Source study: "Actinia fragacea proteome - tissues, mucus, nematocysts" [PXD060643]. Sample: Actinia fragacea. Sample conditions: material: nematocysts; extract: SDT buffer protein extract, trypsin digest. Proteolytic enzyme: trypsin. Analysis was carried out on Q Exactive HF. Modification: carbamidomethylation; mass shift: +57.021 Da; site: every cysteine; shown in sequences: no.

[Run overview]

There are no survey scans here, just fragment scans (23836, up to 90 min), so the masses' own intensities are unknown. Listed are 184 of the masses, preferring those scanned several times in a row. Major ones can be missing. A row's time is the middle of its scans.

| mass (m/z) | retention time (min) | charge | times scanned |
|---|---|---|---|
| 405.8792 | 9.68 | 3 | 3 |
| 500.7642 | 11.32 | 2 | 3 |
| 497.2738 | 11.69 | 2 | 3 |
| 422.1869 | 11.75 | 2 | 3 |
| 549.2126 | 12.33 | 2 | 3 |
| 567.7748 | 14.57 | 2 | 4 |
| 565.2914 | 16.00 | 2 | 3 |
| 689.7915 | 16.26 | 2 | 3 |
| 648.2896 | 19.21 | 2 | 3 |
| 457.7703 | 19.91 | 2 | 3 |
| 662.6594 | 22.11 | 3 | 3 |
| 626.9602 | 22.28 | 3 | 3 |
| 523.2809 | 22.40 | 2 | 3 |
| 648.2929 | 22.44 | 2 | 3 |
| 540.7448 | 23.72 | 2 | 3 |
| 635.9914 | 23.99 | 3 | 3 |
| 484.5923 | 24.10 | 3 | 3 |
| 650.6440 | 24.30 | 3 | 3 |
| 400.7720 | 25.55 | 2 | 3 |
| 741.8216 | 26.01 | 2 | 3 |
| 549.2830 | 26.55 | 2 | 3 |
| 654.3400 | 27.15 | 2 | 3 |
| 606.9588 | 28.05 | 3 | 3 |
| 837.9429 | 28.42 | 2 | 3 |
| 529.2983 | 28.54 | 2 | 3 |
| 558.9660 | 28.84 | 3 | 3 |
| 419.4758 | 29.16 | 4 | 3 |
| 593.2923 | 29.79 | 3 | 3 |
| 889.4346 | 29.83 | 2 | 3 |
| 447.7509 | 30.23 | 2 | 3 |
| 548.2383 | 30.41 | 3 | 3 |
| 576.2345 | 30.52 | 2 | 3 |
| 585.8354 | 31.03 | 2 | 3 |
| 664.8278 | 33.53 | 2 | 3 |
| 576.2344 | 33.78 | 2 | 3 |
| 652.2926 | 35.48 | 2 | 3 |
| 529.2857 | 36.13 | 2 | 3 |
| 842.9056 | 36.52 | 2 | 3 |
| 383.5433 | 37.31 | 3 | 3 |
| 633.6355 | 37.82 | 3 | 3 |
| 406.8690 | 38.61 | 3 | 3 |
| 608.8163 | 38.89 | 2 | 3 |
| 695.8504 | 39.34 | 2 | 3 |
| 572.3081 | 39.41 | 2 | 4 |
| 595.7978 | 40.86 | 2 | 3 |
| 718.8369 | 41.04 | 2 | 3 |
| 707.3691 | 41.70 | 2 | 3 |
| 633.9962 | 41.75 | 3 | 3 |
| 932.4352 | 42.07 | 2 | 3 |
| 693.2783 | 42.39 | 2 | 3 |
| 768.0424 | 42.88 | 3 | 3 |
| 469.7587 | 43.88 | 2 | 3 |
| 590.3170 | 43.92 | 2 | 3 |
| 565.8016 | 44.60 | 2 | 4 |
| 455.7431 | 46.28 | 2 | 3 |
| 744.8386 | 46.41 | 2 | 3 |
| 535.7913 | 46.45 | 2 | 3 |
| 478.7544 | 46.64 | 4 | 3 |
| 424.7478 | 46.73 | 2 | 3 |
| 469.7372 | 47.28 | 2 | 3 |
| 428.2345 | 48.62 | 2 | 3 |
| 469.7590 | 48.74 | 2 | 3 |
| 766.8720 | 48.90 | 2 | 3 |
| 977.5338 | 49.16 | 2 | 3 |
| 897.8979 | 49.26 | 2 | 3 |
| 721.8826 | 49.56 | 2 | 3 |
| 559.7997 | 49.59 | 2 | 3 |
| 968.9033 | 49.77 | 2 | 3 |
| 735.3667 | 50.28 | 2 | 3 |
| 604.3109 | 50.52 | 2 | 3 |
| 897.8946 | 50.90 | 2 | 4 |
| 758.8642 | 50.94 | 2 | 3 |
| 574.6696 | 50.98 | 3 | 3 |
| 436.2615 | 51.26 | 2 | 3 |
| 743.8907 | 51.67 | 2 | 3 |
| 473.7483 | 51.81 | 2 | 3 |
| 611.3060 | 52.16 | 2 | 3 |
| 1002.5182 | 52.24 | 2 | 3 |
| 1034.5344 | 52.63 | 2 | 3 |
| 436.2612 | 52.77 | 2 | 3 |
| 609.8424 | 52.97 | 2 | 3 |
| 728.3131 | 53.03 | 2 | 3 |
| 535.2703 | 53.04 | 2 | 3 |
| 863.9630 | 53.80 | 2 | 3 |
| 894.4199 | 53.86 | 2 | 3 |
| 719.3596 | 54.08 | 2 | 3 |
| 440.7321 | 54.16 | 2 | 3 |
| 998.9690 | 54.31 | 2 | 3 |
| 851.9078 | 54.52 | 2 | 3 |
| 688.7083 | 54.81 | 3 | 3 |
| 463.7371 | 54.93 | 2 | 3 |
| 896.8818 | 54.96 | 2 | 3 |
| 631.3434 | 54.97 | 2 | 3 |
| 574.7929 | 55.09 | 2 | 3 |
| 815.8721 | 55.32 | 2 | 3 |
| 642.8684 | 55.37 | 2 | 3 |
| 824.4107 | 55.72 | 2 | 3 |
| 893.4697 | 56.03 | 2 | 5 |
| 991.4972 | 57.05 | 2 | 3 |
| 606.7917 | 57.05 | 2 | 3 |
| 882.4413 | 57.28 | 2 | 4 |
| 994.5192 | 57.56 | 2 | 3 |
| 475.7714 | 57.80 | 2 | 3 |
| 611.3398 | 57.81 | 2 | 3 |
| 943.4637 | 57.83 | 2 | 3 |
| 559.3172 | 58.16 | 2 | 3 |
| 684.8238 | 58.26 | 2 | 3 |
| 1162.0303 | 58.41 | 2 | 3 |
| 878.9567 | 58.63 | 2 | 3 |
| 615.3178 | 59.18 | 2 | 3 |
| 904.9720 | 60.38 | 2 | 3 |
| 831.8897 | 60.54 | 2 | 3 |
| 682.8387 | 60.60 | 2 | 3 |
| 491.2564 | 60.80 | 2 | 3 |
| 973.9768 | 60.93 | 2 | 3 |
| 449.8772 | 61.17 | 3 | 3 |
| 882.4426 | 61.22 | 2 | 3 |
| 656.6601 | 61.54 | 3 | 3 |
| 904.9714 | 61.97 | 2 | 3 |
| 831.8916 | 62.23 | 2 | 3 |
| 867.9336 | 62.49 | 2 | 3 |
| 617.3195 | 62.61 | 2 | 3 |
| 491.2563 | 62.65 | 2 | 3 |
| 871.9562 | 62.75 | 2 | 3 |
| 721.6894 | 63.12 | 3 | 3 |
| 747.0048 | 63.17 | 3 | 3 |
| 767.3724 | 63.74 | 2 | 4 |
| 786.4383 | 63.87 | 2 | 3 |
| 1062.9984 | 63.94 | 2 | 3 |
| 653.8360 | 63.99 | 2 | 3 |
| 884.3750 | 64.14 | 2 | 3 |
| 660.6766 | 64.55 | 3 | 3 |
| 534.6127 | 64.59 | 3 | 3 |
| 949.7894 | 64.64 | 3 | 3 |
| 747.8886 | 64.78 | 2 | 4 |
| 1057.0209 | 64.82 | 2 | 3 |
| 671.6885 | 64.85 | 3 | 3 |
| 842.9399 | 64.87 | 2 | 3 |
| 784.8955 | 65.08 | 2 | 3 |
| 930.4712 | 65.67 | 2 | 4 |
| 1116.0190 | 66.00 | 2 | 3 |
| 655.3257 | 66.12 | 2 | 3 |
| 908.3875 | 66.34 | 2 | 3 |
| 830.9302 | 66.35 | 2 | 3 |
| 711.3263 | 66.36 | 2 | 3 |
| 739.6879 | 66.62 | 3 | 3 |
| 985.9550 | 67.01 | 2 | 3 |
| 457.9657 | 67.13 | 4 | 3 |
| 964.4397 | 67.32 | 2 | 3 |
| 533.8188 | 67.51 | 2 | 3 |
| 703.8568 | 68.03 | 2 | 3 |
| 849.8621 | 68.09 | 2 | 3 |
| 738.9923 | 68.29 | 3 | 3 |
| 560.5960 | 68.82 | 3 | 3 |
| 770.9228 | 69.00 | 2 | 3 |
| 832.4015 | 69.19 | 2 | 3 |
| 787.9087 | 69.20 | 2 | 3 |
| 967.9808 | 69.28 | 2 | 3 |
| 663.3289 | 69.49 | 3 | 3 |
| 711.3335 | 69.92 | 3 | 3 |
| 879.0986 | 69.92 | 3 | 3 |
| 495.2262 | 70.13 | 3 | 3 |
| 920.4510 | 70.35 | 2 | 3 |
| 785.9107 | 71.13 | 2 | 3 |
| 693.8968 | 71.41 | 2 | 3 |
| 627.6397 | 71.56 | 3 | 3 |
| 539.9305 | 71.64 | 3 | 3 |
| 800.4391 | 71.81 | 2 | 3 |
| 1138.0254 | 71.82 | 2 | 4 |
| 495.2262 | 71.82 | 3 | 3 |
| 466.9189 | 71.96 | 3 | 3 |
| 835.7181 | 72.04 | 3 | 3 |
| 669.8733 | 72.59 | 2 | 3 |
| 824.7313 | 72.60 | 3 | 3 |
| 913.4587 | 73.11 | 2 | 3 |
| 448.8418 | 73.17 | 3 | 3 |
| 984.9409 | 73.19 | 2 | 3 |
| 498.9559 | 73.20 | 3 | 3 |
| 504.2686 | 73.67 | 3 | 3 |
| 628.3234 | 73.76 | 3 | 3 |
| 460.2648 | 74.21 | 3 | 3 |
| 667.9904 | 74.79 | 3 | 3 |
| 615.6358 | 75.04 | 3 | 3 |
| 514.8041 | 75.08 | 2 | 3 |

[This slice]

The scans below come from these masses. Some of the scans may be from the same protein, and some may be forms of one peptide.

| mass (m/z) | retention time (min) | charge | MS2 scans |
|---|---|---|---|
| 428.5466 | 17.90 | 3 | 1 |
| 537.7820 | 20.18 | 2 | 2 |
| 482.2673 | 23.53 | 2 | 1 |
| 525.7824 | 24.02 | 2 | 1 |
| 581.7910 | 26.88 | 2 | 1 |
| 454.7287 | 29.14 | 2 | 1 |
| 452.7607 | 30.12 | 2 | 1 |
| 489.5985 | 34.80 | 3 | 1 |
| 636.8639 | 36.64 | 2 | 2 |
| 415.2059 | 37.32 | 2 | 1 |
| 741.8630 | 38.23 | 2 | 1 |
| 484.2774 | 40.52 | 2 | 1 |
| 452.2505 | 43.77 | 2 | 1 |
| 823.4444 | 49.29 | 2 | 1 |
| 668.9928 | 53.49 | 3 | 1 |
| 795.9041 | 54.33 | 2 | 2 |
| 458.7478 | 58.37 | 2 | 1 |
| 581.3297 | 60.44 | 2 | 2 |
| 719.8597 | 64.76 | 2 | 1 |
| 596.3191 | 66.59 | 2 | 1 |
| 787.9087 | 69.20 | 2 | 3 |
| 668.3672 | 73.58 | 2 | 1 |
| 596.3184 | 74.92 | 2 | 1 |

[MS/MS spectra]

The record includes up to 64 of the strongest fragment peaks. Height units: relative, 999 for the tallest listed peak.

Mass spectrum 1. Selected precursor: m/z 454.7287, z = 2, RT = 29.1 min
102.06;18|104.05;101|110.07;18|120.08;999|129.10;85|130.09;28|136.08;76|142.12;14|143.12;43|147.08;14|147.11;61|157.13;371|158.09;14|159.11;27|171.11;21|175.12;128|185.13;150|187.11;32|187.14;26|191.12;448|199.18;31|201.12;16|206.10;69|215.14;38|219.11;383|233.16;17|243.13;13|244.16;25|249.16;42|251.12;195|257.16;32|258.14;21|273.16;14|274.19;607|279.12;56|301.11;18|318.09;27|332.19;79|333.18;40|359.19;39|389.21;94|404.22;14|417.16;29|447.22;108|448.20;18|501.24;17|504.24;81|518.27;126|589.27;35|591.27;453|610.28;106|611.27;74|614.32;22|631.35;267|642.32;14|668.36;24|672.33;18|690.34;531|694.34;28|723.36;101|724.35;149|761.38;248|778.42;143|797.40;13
Peptide candidates:
* FAVSDDVR [99%]
Interpreted peaks:
  120.08 F immonium
  143.12 int(AV-CO)
  158.09 y(1)-NH3
  159.11 int(VS-CO)
  171.11 int(AV)
  175.12 y(1)
  187.11 int(VS)
  191.12 a(2)
  219.11 b(2)
  257.16 y(2)-NH3
  258.14 int(AVS)
  274.19 y(2)
  318.09 int(SDD)
  389.21 y(3)
  417.16 int(VSDD)
  504.24 y(4)
  591.27 y(5)
  672.33 y(6)-H2O
  690.34 y(6)
  761.38 y(7)
Further peaks fit a co-eluting peptide: ALLYDGQK [z=2] - y(1) 147.11, b(2) 185.13, y(3) 332.19, y(4) 447.22, y(5) 610.28, y(6) 723.36

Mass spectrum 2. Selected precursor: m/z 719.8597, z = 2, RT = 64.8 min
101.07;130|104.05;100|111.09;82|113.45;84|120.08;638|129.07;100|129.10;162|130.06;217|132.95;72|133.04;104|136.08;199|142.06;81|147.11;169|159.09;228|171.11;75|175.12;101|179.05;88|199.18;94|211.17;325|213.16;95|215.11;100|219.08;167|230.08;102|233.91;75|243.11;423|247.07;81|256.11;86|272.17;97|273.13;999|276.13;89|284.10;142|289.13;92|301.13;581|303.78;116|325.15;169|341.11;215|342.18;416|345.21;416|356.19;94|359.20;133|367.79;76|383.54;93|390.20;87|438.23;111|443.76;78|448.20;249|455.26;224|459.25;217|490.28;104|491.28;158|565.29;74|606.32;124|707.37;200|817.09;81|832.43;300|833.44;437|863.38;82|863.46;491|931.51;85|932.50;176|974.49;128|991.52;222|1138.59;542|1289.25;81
Peptide candidates:
* NWFQGVTFNPTK [99%]
Interpreted peaks:
  101.07 Q immonium
  120.08 F immonium
  129.10 y(1)-H2O
  147.11 y(1)
  159.09 W immonium
  273.13 a(2)
  276.13 int(FQ)
  284.10 b(2)-NH3
  301.13 b(2)
  345.21 y(3)
  448.20 b(3)
  459.25 y(4)
  606.32 y(5)
  707.37 y(6)
  863.46 y(8)
  974.49 y(9)-NH3
  991.52 y(9)
  1138.59 y(10)

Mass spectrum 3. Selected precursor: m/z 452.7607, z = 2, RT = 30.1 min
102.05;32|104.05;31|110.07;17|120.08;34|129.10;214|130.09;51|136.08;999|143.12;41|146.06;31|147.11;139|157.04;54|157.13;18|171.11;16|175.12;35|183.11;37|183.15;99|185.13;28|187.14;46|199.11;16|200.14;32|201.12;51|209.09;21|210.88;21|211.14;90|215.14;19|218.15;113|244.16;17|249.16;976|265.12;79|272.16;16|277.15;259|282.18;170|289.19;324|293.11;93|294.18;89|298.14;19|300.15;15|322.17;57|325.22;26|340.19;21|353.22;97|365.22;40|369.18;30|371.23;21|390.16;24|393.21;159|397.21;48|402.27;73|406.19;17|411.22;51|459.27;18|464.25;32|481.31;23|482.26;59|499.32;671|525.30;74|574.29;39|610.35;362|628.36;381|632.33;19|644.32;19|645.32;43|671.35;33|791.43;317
Peptide candidates:
* LYEPIAAK [99%]
Interpreted peaks:
  102.05 E immonium
  129.10 y(1)-H2O
  130.09 y(1)-NH3
  136.08 Y immonium
  147.11 y(1)
  157.13 int(IA-CO)
  183.15 int(PI-CO)
  185.13 int(IA)
  200.14 y(2)-H2O
  201.12 y(2)-NH3
  211.14 int(PI)
  218.15 y(2)
  249.16 a(2)
  265.12 int(YE-CO)
  272.16 y(3)-NH3
  277.15 b(2)
  282.18 int(PIA)
  289.19 y(3)
  293.11 int(YE)
  322.17 int(EPI-H2O)
  340.19 int(EPI)
  353.22 int(PIAA)
  390.16 int(YEP)
  402.27 y(4)
  406.19 b(3)
  411.22 int(EPIA)
  499.32 y(5)
  610.35 y(6)-H2O
  628.36 y(6)
  791.43 y(7)

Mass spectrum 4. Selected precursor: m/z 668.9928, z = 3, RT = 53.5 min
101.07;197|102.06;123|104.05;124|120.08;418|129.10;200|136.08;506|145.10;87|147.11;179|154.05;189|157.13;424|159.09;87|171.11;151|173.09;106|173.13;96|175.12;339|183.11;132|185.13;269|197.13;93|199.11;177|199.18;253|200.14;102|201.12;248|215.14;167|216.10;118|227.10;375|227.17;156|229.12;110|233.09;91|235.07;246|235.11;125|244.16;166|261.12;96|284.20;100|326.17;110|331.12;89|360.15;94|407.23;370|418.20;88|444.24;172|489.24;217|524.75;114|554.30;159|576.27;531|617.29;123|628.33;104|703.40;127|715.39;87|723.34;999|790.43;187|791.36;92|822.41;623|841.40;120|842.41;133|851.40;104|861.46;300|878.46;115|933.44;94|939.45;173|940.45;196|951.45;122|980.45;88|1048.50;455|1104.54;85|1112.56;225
Peptide candidates:
* ALSN[Deamidated]QLNTNPEVFSAQDR [65%]
* ALSNQ[Deamidated]LNTNPEVFSAQDR [20%]
* ALSNQLN[Deamidated]TNPEVFSAQDR [5%]
The peaks do not settle the modification site.
Interpreted peaks, assuming the first:
  101.07 Q immonium
  102.06 E immonium
  120.08 F immonium
  157.13 a(2)
  173.13 int(LS-CO)
  175.12 y(1)
  183.11 int(LS-H2O)
  185.13 b(2)
  199.11 int(PE-CO)
  201.12 int(LS)
  216.10 int(NT)
  227.10 int(PE)
  229.12 int(EV)
  235.11 int(FS)
  244.16 a(3)
  326.17 int(PEV)
  331.12 int(SN[Deamidated]Q)
  418.20 y(3)
  489.24 y(4)
  524.75 y(9)++
  576.27 y(5)
  628.33 b(6)
  723.34 y(6)
  822.41 y(7)
  933.44 y(8)-H2O
  939.45 b(9)-H2O
  940.45 b(9)-H2O M+1
  951.45 y(8)
  1048.50 y(9)

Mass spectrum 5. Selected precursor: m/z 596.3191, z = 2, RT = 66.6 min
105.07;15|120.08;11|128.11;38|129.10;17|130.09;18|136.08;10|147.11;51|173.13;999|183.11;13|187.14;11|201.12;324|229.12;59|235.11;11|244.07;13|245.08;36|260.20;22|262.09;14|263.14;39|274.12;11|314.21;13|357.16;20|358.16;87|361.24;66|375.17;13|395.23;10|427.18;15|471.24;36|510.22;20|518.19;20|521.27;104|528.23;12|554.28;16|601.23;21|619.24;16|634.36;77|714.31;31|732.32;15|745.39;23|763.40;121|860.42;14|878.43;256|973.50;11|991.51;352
Peptide candidates:
* LSLDELQAFR [80%]
Interpreted peaks:
  120.08 F immonium
  173.13 a(2)
  183.11 b(2)-H2O
  201.12 b(2)
  229.12 int(LD)
  314.21 b(3)
  358.16 int(LDE)
  521.27 y(4)
  634.36 y(5)
  745.39 y(6)-H2O
  763.40 y(6)
  860.42 y(7)-H2O
  878.43 y(7)
  973.50 y(8)-H2O
  991.51 y(8)

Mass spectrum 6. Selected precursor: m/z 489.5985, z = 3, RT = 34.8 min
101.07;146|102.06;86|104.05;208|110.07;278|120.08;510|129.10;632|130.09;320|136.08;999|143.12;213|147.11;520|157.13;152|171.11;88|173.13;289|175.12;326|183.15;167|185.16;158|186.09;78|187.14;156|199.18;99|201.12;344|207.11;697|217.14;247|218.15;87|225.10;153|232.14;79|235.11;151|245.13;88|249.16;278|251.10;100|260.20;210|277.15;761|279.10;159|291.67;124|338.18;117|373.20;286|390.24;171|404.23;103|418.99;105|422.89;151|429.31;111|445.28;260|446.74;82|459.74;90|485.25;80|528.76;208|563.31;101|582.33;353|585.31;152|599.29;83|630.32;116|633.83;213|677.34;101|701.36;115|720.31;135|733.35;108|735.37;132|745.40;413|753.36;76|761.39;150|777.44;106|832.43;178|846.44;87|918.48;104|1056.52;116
Peptide candidates:
* LSPLSHANGLQMAK [99%]
Interpreted peaks:
  101.07 Q immonium
  104.05 M immonium
  110.07 H immonium
  129.10 y(1)-H2O
  130.09 y(1)-NH3
  147.11 y(1)
  173.13 a(2)
  201.12 b(2)
  218.15 y(2)
  338.18 int(LSH)
  422.89 y(12)+++
  485.25 y(9)++
  528.76 y(10)++
  585.31 y(11)++
  630.32 y(6)-NH3
  633.83 y(12)++
  761.39 y(7)
  832.43 y(8)
  1056.52 y(10)

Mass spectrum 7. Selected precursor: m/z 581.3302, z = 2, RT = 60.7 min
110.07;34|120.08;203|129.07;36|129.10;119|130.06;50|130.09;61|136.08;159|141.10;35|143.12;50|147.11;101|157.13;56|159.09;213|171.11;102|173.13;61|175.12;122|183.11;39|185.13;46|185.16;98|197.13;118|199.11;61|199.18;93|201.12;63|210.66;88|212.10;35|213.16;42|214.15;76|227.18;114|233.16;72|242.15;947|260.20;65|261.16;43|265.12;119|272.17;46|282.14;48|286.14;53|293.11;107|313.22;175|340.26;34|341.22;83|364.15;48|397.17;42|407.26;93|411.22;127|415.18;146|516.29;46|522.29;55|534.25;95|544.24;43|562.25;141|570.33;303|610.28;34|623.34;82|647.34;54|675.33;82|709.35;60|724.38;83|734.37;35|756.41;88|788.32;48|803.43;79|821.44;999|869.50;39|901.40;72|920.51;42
Peptide candidates:
* AGLVPTTDFLK [99%]
Interpreted peaks:
  120.08 F immonium
  129.07 b(2)
  129.10 y(1)-H2O
  130.09 y(1)-NH3
  143.12 int(GL-CO)
  147.11 y(1)
  171.11 int(GL)
  185.16 int(LV-CO)
  197.13 int(VP)
  199.11 int(PT)
  213.16 int(LV)
  214.15 a(3)
  233.16 int(FL-CO)
  242.15 b(3)
  260.20 y(2)
  261.16 int(FL)
  313.22 a(4)
  341.22 b(4)
  364.15 int(TDF)
  407.26 y(3)
  411.22 y(7)++
  415.18 int(PTTD)
  522.29 y(4)
  562.25 int(PTTDF)
  623.34 y(5)
  675.33 int(PTTDFL)
  724.38 y(6)
  803.43 y(7)-H2O
  821.44 y(7)
  920.51 y(8)

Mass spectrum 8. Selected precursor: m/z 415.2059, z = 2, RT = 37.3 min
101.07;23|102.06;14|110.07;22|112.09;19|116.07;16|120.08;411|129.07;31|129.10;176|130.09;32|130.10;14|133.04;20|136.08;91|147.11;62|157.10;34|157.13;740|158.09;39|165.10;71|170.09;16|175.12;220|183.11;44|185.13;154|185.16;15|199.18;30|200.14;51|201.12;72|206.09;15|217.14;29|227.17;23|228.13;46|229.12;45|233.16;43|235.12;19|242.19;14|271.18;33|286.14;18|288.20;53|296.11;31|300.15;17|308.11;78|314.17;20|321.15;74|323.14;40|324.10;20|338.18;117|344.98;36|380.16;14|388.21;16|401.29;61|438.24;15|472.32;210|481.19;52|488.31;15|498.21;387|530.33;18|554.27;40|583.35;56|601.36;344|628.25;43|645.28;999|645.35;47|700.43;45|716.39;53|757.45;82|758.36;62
Peptide candidates: no confident match

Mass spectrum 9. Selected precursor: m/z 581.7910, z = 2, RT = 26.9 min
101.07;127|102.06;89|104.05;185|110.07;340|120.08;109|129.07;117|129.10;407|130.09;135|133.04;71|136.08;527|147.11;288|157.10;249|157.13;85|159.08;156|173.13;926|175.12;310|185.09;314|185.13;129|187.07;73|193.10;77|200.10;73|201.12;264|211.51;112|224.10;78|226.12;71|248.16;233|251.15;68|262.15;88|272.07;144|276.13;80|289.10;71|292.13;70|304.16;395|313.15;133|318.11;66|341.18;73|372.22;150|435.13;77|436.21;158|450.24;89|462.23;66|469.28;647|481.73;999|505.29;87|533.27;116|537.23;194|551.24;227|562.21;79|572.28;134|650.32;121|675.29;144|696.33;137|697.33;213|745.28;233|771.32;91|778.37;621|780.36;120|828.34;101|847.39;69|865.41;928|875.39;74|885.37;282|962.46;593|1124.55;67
Peptide candidates:
* QCYQLPPGAK with an M+1 precursor [85%]
Interpreted peaks:
  101.07 a(1)
  129.10 y(1)-H2O
  130.09 y(1)-NH3
  133.04 C(cam) immonium
  136.08 Y immonium
  147.11 y(1)
  201.12 y(2)-NH3
  226.12 int(PGA)
  272.07 b(2)-NH3
  289.10 b(2)
  372.22 y(4)
  435.13 b(3)-NH3
  469.28 y(5)
  562.21 b(4)-H2O
  572.28 p-H2O++
  675.29 b(5)-H2O

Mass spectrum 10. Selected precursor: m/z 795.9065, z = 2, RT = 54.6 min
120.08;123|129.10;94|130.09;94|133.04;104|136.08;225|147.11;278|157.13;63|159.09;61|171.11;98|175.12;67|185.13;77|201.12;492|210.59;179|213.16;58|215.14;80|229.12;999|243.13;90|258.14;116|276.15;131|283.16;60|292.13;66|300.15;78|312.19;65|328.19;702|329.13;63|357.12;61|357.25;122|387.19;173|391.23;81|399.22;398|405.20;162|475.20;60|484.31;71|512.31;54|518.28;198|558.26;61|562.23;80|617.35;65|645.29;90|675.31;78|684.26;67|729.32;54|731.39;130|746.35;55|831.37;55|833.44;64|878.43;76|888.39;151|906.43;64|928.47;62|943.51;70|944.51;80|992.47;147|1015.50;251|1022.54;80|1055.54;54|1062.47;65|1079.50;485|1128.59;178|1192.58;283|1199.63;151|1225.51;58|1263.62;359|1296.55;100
Peptide candidates:
* DLVALSNM[Oxidation]NVIEEK [99%]
Interpreted peaks:
  129.10 y(1)-H2O
  130.09 y(1)-NH3
  147.11 y(1)
  157.13 int(AL-CO)
  171.11 int(VA)
  185.13 int(AL)
  201.12 a(2)
  213.16 int(LV)
  215.14 int(IE-CO)
  229.12 b(2)
  243.13 int(IE)
  258.14 y(2)-H2O
  276.15 y(2)
  328.19 b(3)
  387.19 y(3)-H2O
  399.22 b(4)
  405.20 y(3)
  475.20 int(NM[Oxidation]NV)
  484.31 a(5)
  512.31 b(5)
  518.28 y(4)
  617.35 y(5)
  731.39 y(6)
  878.43 y(7)
  928.47 y(8)-CH4SO
  992.47 y(8)
  1015.50 y(9)-CH4SO
  1062.47 y(9)-NH3
  1079.50 y(9)
  1128.59 y(10)-CH4SO
  1192.58 y(10)
  1199.63 y(11)-CH4SO
  1263.62 y(11)

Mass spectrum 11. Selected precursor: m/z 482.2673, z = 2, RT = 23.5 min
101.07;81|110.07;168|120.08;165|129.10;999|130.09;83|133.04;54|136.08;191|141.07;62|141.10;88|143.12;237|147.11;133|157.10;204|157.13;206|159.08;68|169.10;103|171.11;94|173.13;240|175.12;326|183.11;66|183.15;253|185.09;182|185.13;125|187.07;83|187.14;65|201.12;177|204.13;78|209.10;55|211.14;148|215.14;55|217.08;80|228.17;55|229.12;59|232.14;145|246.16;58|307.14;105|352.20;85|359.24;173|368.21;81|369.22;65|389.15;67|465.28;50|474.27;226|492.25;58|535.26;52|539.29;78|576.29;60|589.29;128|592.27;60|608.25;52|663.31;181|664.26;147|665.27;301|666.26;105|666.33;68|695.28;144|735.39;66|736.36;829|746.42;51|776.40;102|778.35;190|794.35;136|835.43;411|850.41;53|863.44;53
Peptide candidates:
* KVFDDAIR [98%]
Interpreted peaks:
  120.08 F immonium
  175.12 y(1)
  211.14 b(2)-NH3
  228.17 b(2)
  359.24 y(3)
  474.27 y(4)
  589.29 y(5)
  736.36 y(6)
  835.43 y(7)

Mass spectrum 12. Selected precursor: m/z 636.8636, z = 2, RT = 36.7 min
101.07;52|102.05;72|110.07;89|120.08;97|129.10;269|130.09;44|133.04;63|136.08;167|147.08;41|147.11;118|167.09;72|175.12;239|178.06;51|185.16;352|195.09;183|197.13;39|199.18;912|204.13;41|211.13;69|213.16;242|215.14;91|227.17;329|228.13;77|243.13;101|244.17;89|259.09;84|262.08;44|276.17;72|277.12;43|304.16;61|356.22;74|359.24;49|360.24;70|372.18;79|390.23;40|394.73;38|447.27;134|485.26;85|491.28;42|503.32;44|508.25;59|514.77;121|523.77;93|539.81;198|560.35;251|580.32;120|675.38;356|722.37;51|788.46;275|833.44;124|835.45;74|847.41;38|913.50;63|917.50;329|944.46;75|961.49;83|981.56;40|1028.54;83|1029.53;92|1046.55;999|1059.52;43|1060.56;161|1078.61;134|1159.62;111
Peptide candidates:
* VIVQNTDLSVGK [90%]
Interpreted peaks:
  101.07 Q immonium
  129.10 y(1)-H2O
  130.09 y(1)-NH3
  147.11 y(1)
  185.16 a(2)
  204.13 y(2)
  213.16 b(2)
  390.23 y(4)
  503.32 y(5)
  833.44 y(8)
  944.46 y(9)-NH3
  961.49 y(9)
  1060.56 y(10)

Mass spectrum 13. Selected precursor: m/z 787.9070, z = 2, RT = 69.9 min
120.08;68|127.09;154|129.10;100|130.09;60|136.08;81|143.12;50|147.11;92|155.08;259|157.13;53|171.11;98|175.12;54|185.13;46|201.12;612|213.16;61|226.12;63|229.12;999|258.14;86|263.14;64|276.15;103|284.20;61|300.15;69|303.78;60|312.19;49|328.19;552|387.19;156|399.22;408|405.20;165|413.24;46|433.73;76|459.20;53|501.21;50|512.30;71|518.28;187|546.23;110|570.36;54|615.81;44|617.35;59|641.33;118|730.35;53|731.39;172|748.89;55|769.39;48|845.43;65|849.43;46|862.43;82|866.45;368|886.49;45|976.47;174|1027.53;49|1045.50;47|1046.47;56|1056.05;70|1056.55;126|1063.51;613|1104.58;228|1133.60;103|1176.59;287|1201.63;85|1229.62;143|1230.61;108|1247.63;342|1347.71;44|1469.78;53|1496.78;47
Against scan 10, the neutral mass is about 16.00 Da lighter. Shared peaks include that scan's b(4), b(5), y(1), y(2), y(3), y(4), y(5) and y(6). Moved by the same mass: that scan's y(7) to 862.43, y(8) to 976.47, y(9) to 1063.51, y(10) to 1176.59, y(11) to 1247.63.
Peptide candidates:
* DLVALSNMNVIEEK [99%]
Interpreted peaks:
  129.10 y(1)-H2O
  130.09 y(1)-NH3
  143.12 int(VA-CO)
  147.11 y(1)
  157.13 int(AL-CO)
  171.11 int(VA)
  185.13 int(AL)
  201.12 a(2)
  213.16 int(LV)
  229.12 b(2)
  258.14 y(2)-H2O
  276.15 y(2)
  284.20 int(LVA)
  328.19 b(3)
  387.19 y(3)-H2O
  399.22 b(4)
  405.20 y(3)
  459.20 int(NMNV)
  512.30 b(5)
  518.28 y(4)
  617.35 y(5)
  731.39 y(6)
  862.43 y(7)
  976.47 y(8)
  1045.50 y(9)-H2O
  1046.47 y(9)-NH3
  1063.51 y(9)
  1176.59 y(10)
  1229.62 y(11)-H2O
  1230.61 y(11)-NH3
  1247.63 y(11)

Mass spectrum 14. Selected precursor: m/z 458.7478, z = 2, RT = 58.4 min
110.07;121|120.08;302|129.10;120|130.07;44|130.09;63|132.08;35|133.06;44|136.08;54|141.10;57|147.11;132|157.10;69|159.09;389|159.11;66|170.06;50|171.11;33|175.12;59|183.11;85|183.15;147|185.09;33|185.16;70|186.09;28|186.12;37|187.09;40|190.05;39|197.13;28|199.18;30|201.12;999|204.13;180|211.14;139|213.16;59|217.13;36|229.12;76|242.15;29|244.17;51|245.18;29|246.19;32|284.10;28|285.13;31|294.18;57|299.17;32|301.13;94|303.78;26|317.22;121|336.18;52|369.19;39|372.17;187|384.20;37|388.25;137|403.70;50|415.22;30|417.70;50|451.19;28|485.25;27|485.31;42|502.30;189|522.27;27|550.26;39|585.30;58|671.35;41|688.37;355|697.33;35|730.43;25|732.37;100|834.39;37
Peptide candidates:
* DLWNALGK [99%]
Interpreted peaks:
  129.10 y(1)-H2O
  130.09 y(1)-NH3
  147.11 y(1)
  159.09 W immonium
  171.11 int(LG)
  186.09 int(NA)
  186.12 y(2)-H2O
  201.12 a(2)
  204.13 y(2)
  229.12 b(2)
  242.15 int(ALG)
  299.17 int(NAL)
  301.13 int(WN)
  317.22 y(3)
  336.18 y(6)-NH3++
  372.17 int(WNA)
  388.25 y(4)
  485.25 int(LWNA)
  502.30 y(5)
  671.35 y(6)-NH3
  688.37 y(6)

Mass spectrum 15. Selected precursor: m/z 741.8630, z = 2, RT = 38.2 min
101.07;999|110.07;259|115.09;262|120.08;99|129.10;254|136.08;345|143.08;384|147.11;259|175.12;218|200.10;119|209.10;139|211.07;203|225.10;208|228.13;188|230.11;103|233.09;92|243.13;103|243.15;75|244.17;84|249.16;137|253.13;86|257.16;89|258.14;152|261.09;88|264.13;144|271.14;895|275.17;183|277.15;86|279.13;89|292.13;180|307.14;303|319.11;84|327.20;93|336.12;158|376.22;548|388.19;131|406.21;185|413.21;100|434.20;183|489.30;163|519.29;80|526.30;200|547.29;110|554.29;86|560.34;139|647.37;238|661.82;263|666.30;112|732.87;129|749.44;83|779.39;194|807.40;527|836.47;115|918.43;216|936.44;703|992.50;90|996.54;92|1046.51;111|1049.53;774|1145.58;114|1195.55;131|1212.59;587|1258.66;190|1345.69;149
Peptide candidates:
* AAQYLECSALTQK [90%]
Interpreted peaks:
  101.07 Q immonium
  115.09 a(2)
  129.10 y(1)-H2O
  136.08 Y immonium
  143.08 b(2)
  147.11 y(1)
  200.10 int(AQ)
  230.11 int(TQ)
  243.13 int(LE)
  243.15 a(3)
  249.16 int(YL-CO)
  253.13 b(3)-H2O
  257.16 y(2)-H2O
  258.14 y(2)-NH3
  264.13 int(QY-CO)
  271.14 b(3)
  275.17 y(2)
  277.15 int(YL)
  292.13 int(QY)
  319.11 int(CSA)
  376.22 y(3)
  406.21 a(4)
  434.20 b(4)
  489.30 y(4)
  519.29 a(5)
  547.29 b(5)
  560.34 y(5)
  647.37 y(6)
  661.82 y(11)-H2O++
  807.40 y(7)
  918.43 y(8)-H2O
  936.44 y(8)
  1049.53 y(9)
  1212.59 y(10)
Further peaks fit a co-eluting peptide: HSLVEADIAATAER [z=2] - y(1) 175.12, b(2) 225.10, y(10) 1046.51, y(11) 1145.58, y(12) 1258.66, y(13) 1345.69

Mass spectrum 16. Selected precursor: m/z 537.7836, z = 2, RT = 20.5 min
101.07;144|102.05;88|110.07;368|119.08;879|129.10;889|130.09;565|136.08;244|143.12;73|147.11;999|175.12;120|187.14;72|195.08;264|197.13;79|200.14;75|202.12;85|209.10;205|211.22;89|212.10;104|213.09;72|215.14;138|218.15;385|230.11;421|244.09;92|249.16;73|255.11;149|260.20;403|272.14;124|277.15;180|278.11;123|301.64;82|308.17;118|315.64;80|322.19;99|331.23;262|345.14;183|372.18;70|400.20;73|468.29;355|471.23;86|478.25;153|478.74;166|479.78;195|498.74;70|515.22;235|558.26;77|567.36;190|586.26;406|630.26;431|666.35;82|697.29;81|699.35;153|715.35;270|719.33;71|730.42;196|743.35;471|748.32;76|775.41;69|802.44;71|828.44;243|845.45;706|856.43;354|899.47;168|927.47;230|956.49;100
Peptide candidates:
* TQDYVHAIK [99%]
Interpreted peaks:
  101.07 Q immonium
  110.07 H immonium
  129.10 y(1)-H2O
  130.09 y(1)-NH3
  136.08 Y immonium
  147.11 y(1)
  202.12 a(2)
  209.10 int(HA)
  212.10 b(2)-H2O
  213.09 b(2)-NH3
  230.11 b(2)
  244.09 int(QD)
  260.20 y(2)
  308.17 int(VHA)
  322.19 int(HAI)
  331.23 y(3)
  345.14 b(3)
  400.20 int(YVH)
  468.29 y(4)
  471.23 int(YVHA)
  478.25 y(8)-H2O++
  478.74 y(8)-NH3++
  515.22 int(DYVH)
  567.36 y(5)
  730.42 y(6)
  845.45 y(7)
  956.49 y(8)-NH3

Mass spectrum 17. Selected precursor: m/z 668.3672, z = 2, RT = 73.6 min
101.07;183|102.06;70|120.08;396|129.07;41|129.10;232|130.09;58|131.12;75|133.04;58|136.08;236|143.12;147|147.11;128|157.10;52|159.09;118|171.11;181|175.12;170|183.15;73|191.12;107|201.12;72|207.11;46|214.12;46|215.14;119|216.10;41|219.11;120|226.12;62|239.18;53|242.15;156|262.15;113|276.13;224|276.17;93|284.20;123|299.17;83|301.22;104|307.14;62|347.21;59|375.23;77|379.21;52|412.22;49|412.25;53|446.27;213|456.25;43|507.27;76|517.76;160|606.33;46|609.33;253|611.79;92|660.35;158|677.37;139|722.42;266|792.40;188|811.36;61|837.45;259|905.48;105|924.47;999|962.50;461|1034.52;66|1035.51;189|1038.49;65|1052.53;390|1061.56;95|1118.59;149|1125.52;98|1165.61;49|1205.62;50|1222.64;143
Peptide candidates:
* LGLQSDLYALSR [99%]
Interpreted peaks:
  101.07 Q immonium
  136.08 Y immonium
  143.12 a(2)
  171.11 b(2)
  175.12 y(1)
  201.12 int(LS)
  216.10 int(QS)
  242.15 int(LQ)
  262.15 y(2)
  284.20 b(3)
  299.17 int(GLQ)
  375.23 y(3)
  412.25 b(4)
  446.27 y(4)
  517.76 y(9)-H2O++
  609.33 y(5)
  722.42 y(6)
  837.45 y(7)
  924.47 y(8)
  1034.52 y(9)-H2O
  1035.51 y(9)-NH3
  1052.53 y(9)
  1165.61 y(10)
  1205.62 y(11)-NH3
  1222.64 y(11)

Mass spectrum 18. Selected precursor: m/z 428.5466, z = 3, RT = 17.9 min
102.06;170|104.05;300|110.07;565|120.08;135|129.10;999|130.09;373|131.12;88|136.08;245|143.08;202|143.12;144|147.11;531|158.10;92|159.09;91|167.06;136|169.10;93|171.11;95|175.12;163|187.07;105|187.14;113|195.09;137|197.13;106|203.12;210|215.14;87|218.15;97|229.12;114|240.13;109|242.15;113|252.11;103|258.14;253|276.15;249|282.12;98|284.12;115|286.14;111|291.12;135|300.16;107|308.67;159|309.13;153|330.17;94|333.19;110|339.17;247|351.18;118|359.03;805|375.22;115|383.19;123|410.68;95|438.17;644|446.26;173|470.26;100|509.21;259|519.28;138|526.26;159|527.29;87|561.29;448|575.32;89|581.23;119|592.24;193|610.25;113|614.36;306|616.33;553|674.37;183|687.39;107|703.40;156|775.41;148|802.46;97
Peptide candidates:
* HGNEATLDAVEK [99%]
Interpreted peaks:
  102.06 E immonium
  110.07 H immonium
  129.10 y(1)-H2O
  130.09 y(1)-NH3
  147.11 y(1)
  195.09 b(2)
  258.14 y(2)-H2O
  276.15 y(2)
  286.14 int(DAV)
  291.12 b(3)-H2O
  300.16 int(LDA)
  309.13 b(3)
  330.17 int(TLD)
  375.22 y(3)
  410.68 b(8)-H2O++
  438.17 b(4)
  446.26 y(4)
  509.21 b(5)
  561.29 y(5)
  592.24 b(6)-H2O
  610.25 b(6)
  674.37 y(6)
  775.41 y(7)

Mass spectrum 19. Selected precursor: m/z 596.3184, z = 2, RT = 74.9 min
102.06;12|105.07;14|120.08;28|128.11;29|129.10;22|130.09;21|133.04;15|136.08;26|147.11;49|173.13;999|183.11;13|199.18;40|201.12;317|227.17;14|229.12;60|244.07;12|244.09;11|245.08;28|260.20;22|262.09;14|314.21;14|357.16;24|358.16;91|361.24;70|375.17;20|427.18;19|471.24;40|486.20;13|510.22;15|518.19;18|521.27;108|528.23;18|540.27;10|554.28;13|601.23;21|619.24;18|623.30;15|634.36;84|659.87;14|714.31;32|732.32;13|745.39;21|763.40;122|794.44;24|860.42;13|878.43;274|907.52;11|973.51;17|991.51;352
Peptide candidates:
* LSLDELQAFR [70%]
Interpreted peaks:
  102.06 E immonium
  120.08 F immonium
  173.13 a(2)
  183.11 b(2)-H2O
  201.12 b(2)
  229.12 int(LD)
  245.08 int(DE)
  314.21 b(3)
  358.16 int(LDE)
  521.27 y(4)
  540.27 b(5)-H2O
  634.36 y(5)
  745.39 y(6)-H2O
  763.40 y(6)
  860.42 y(7)-H2O
  878.43 y(7)
  973.51 y(8)-H2O
  991.51 y(8)

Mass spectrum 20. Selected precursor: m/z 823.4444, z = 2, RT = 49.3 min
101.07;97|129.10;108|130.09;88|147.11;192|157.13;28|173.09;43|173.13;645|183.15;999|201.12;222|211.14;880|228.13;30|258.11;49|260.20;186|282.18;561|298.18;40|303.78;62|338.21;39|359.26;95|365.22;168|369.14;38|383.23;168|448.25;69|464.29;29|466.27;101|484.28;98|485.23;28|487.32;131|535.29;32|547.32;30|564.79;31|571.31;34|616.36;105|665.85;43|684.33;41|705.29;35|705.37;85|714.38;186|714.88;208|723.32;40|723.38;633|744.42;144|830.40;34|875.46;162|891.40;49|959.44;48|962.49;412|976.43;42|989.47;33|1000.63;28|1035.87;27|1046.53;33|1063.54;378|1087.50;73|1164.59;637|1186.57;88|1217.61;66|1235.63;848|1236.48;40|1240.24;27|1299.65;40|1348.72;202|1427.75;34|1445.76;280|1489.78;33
Peptide candidates:
* TVPLATTSMQEQVIK [99%]
Interpreted peaks:
  101.07 Q immonium
  129.10 y(1)-H2O
  130.09 y(1)-NH3
  147.11 y(1)
  173.09 int(AT)
  173.13 a(2)
  183.15 int(PL-CO)
  201.12 b(2)
  211.14 int(PL)
  228.13 int(QV)
  258.11 int(QE)
  260.20 y(2)
  282.18 int(PLA)
  298.18 b(3)
  359.26 y(3)
  383.23 int(PLAT)
  464.29 b(5)-H2O
  484.28 int(PLATT)
  485.23 int(QEQV)
  487.32 y(4)
  571.31 int(PLATTS)
  616.36 y(5)
  665.85 y(12)-H2O++
  714.38 y(13)-H2O++
  714.88 y(13)-H2O++ M+1
  723.38 y(13)++
  744.42 y(6)
  875.46 y(7)
  962.49 y(8)
  1063.54 y(9)
  1164.59 y(10)
  1217.61 y(11)-H2O
  1235.63 y(11)
  1348.72 y(12)
  1427.75 y(13)-H2O
  1445.76 y(13)

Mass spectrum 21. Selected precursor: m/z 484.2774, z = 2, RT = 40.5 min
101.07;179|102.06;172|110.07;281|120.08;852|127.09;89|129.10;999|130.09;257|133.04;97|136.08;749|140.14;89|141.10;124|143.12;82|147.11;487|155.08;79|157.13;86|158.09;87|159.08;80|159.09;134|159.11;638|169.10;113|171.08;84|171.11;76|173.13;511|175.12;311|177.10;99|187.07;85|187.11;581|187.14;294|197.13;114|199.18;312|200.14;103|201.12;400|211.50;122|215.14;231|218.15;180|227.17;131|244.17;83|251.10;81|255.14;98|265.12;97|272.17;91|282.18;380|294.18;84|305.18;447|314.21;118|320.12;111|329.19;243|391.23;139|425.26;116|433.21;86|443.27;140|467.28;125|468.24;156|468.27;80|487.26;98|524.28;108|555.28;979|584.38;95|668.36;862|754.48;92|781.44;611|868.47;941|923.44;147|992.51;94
Peptide candidates:
* VSLLSYSAK [99%]
Interpreted peaks:
  129.10 y(1)-H2O
  130.09 y(1)-NH3
  136.08 Y immonium
  147.11 y(1)
  159.08 int(SA)
  159.11 a(2)
  169.10 b(2)-H2O
  187.11 b(2)
  199.18 int(LL-CO)
  200.14 y(2)-H2O
  201.12 y(2)-NH3
  218.15 y(2)
  227.17 int(LL)
  251.10 int(SY)
  282.18 b(3)-H2O
  305.18 y(3)
  314.21 int(SLL)
  468.24 y(4)
  555.28 y(5)
  668.36 y(6)
  781.44 y(7)
  868.47 y(8)

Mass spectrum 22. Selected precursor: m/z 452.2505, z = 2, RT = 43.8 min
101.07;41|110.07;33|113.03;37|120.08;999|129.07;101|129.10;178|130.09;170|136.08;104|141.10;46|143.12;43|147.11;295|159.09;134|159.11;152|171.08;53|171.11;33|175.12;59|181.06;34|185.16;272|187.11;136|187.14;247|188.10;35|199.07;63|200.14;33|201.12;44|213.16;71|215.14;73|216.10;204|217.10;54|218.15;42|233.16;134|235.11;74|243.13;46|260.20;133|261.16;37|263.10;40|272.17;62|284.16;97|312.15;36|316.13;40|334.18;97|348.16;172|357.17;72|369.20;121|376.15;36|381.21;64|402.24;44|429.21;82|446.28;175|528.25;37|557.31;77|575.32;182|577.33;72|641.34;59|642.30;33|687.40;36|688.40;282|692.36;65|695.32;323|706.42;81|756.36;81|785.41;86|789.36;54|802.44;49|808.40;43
Peptide candidates:
* TNIEWLK [99%]
Interpreted peaks:
  129.10 y(1)-H2O
  130.09 y(1)-NH3
  147.11 y(1)
  159.09 W immonium
  188.10 a(2)
  199.07 b(2)-NH3
  216.10 b(2)
  260.20 y(2)
  312.15 b(3)-NH3
  357.17 int(NIE)
  429.21 int(IEW)
  446.28 y(3)
  557.31 y(4)-H2O
  575.32 y(4)
  688.40 y(5)
  785.41 y(6)-NH3
  802.44 y(6)

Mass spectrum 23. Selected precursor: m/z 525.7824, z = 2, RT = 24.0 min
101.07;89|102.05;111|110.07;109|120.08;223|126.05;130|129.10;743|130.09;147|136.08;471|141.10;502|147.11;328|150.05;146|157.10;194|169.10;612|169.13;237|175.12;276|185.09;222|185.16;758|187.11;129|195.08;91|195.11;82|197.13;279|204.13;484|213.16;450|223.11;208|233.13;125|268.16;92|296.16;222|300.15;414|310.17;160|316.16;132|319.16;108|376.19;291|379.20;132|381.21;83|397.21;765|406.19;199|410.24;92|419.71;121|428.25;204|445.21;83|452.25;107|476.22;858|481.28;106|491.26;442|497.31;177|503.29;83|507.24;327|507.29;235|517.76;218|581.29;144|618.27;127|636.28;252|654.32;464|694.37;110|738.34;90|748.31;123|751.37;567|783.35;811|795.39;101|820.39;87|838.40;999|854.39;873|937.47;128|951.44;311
Peptide candidates:
* IVSPYGTASR [99%]
Interpreted peaks:
  136.08 Y immonium
  175.12 y(1)
  185.16 a(2)
  213.16 b(2)
  376.19 y(7)++
  419.71 y(8)++
  491.26 y(5)
  654.32 y(6)
  751.37 y(7)
  820.39 y(8)-H2O
  838.40 y(8)
  937.47 y(9)
Further peaks fit a co-eluting peptide: VPAFETSDGK [z=2] - y(1) 147.11, b(2) 197.13, y(2) 204.13, b(3) 268.16, y(3) 319.16, y(4) 406.19, y(5) 507.24, y(6) 636.28, y(7) 783.35, y(8) 854.39, y(9) 951.44

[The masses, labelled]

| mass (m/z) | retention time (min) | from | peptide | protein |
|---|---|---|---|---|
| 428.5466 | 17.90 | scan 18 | HGNEATLDAVEK | Aminopeptidase (A0A6P8J852) |
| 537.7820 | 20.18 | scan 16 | TQDYVHAIK | Synaptic vesicle membrane protein VAT-1 homolog (A0A6P8I1L8) |
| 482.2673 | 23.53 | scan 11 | KVFDDAIR | Ras-related C3 botulinum toxin substrate 1-like (A0A6P8INF0) |
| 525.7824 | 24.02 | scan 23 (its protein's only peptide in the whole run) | IVSPYGTASR | Ras-related protein Rab-22A-like (A0A6P8IR32) (rests on one peptide) |
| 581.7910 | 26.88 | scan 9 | QCYQLPPGAK with an M+1 precursor | Delta-aminolevulinic acid dehydratase (A0A6P8HWX5) |
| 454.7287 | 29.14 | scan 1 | FAVSDDVR | Aminopeptidase (A0A6P8J852) |
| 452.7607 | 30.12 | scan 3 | LYEPIAAK | Aminopeptidase (A0A6P8J852) |
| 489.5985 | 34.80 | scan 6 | LSPLSHANGLQMAK | Ras-related C3 botulinum toxin substrate 1-like (A0A6P8INF0) |
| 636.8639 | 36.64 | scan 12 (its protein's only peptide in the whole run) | VIVQNTDLSVGK | Endoribonuclease Dicer-like (A0A6P8HSF4) (rests on one peptide) |
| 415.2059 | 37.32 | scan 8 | unassigned | - |
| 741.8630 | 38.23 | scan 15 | AAQYLECSALTQK | Ras-related C3 botulinum toxin substrate 1-like (A0A6P8INF0) |
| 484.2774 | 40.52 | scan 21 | VSLLSYSAK | Delta-aminolevulinic acid dehydratase (A0A6P8HWX5) |
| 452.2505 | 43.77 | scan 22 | TNIEWLK | Aminopeptidase (A0A6P8I5A7) |
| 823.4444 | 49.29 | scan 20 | TVPLATTSMQEQVIK | Coatomer subunit gamma (A0A6P8I446) |
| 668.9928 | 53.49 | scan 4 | ALSN[Deamidated]QLNTNPEVFSAQDR (site uncertain) | Aminopeptidase (A0A6P8I5A7) |
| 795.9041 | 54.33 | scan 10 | DLVALSNM[Oxidation]NVIEEK | Aminopeptidase (A0A6P8J852) |
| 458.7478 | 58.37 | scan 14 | DLWNALGK | Aminopeptidase (A0A6P8I5A7) |
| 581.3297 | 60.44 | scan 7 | AGLVPTTDFLK | Aminopeptidase (A0A6P8J852) |
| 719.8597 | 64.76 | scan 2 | NWFQGVTFNPTK | Synaptic vesicle membrane protein VAT-1 homolog (A0A6P8I1L8) |
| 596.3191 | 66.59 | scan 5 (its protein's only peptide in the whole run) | LSLDELQAFR (uncertain) | Lysine-specific demethylase rbr-2 (A0A6P8IX13), if the peptide is right (rests on one peptide) |
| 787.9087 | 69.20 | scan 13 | DLVALSNMNVIEEK | Aminopeptidase (A0A6P8J852) |
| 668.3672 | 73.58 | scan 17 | LGLQSDLYALSR | Aminopeptidase (A0A6P8J852) |
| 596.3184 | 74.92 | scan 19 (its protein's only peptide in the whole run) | LSLDELQAFR (uncertain) | Lysine-specific demethylase rbr-2 (A0A6P8IX13), if the peptide is right (rests on one peptide) |

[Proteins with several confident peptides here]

- Scans 1, 3, 7, 10, 13, 17 and 18: 6 peptides of Aminopeptidase (LOC116307796, A0A6P8J852, Actinia tenebrosa). These scans cover residues 207-220, 613-635, 679-686, 751-762 and 795-802 of its 910 residues.
- Scans 2 and 16: 2 peptides of Synaptic vesicle membrane protein VAT-1 homolog (LOC116295166, A0A6P8I1L8, Actinia tenebrosa). These scans cover residues 232-240 and 292-303 of its 422 residues.
- Scans 4, 14 and 22: 3 peptides of Aminopeptidase (LOC116296265, A0A6P8I5A7, Actinia tenebrosa). These scans cover residues 536-543, 656-673 and 951-957 of its 971 residues.
- Scans 6, 11 and 15: 3 peptides of Ras-related C3 botulinum toxin substrate 1-like (LOC116302690, A0A6P8INF0, Actinia tenebrosa). These scans cover residues 134-147, 151-163 and 167-174 of its 192 residues.
- Scans 9 and 21: 2 peptides of Delta-aminolevulinic acid dehydratase (LOC116296922, A0A6P8HWX5, Actinia tenebrosa). These scans cover residues 194-202 and 225-234 of its 332 residues.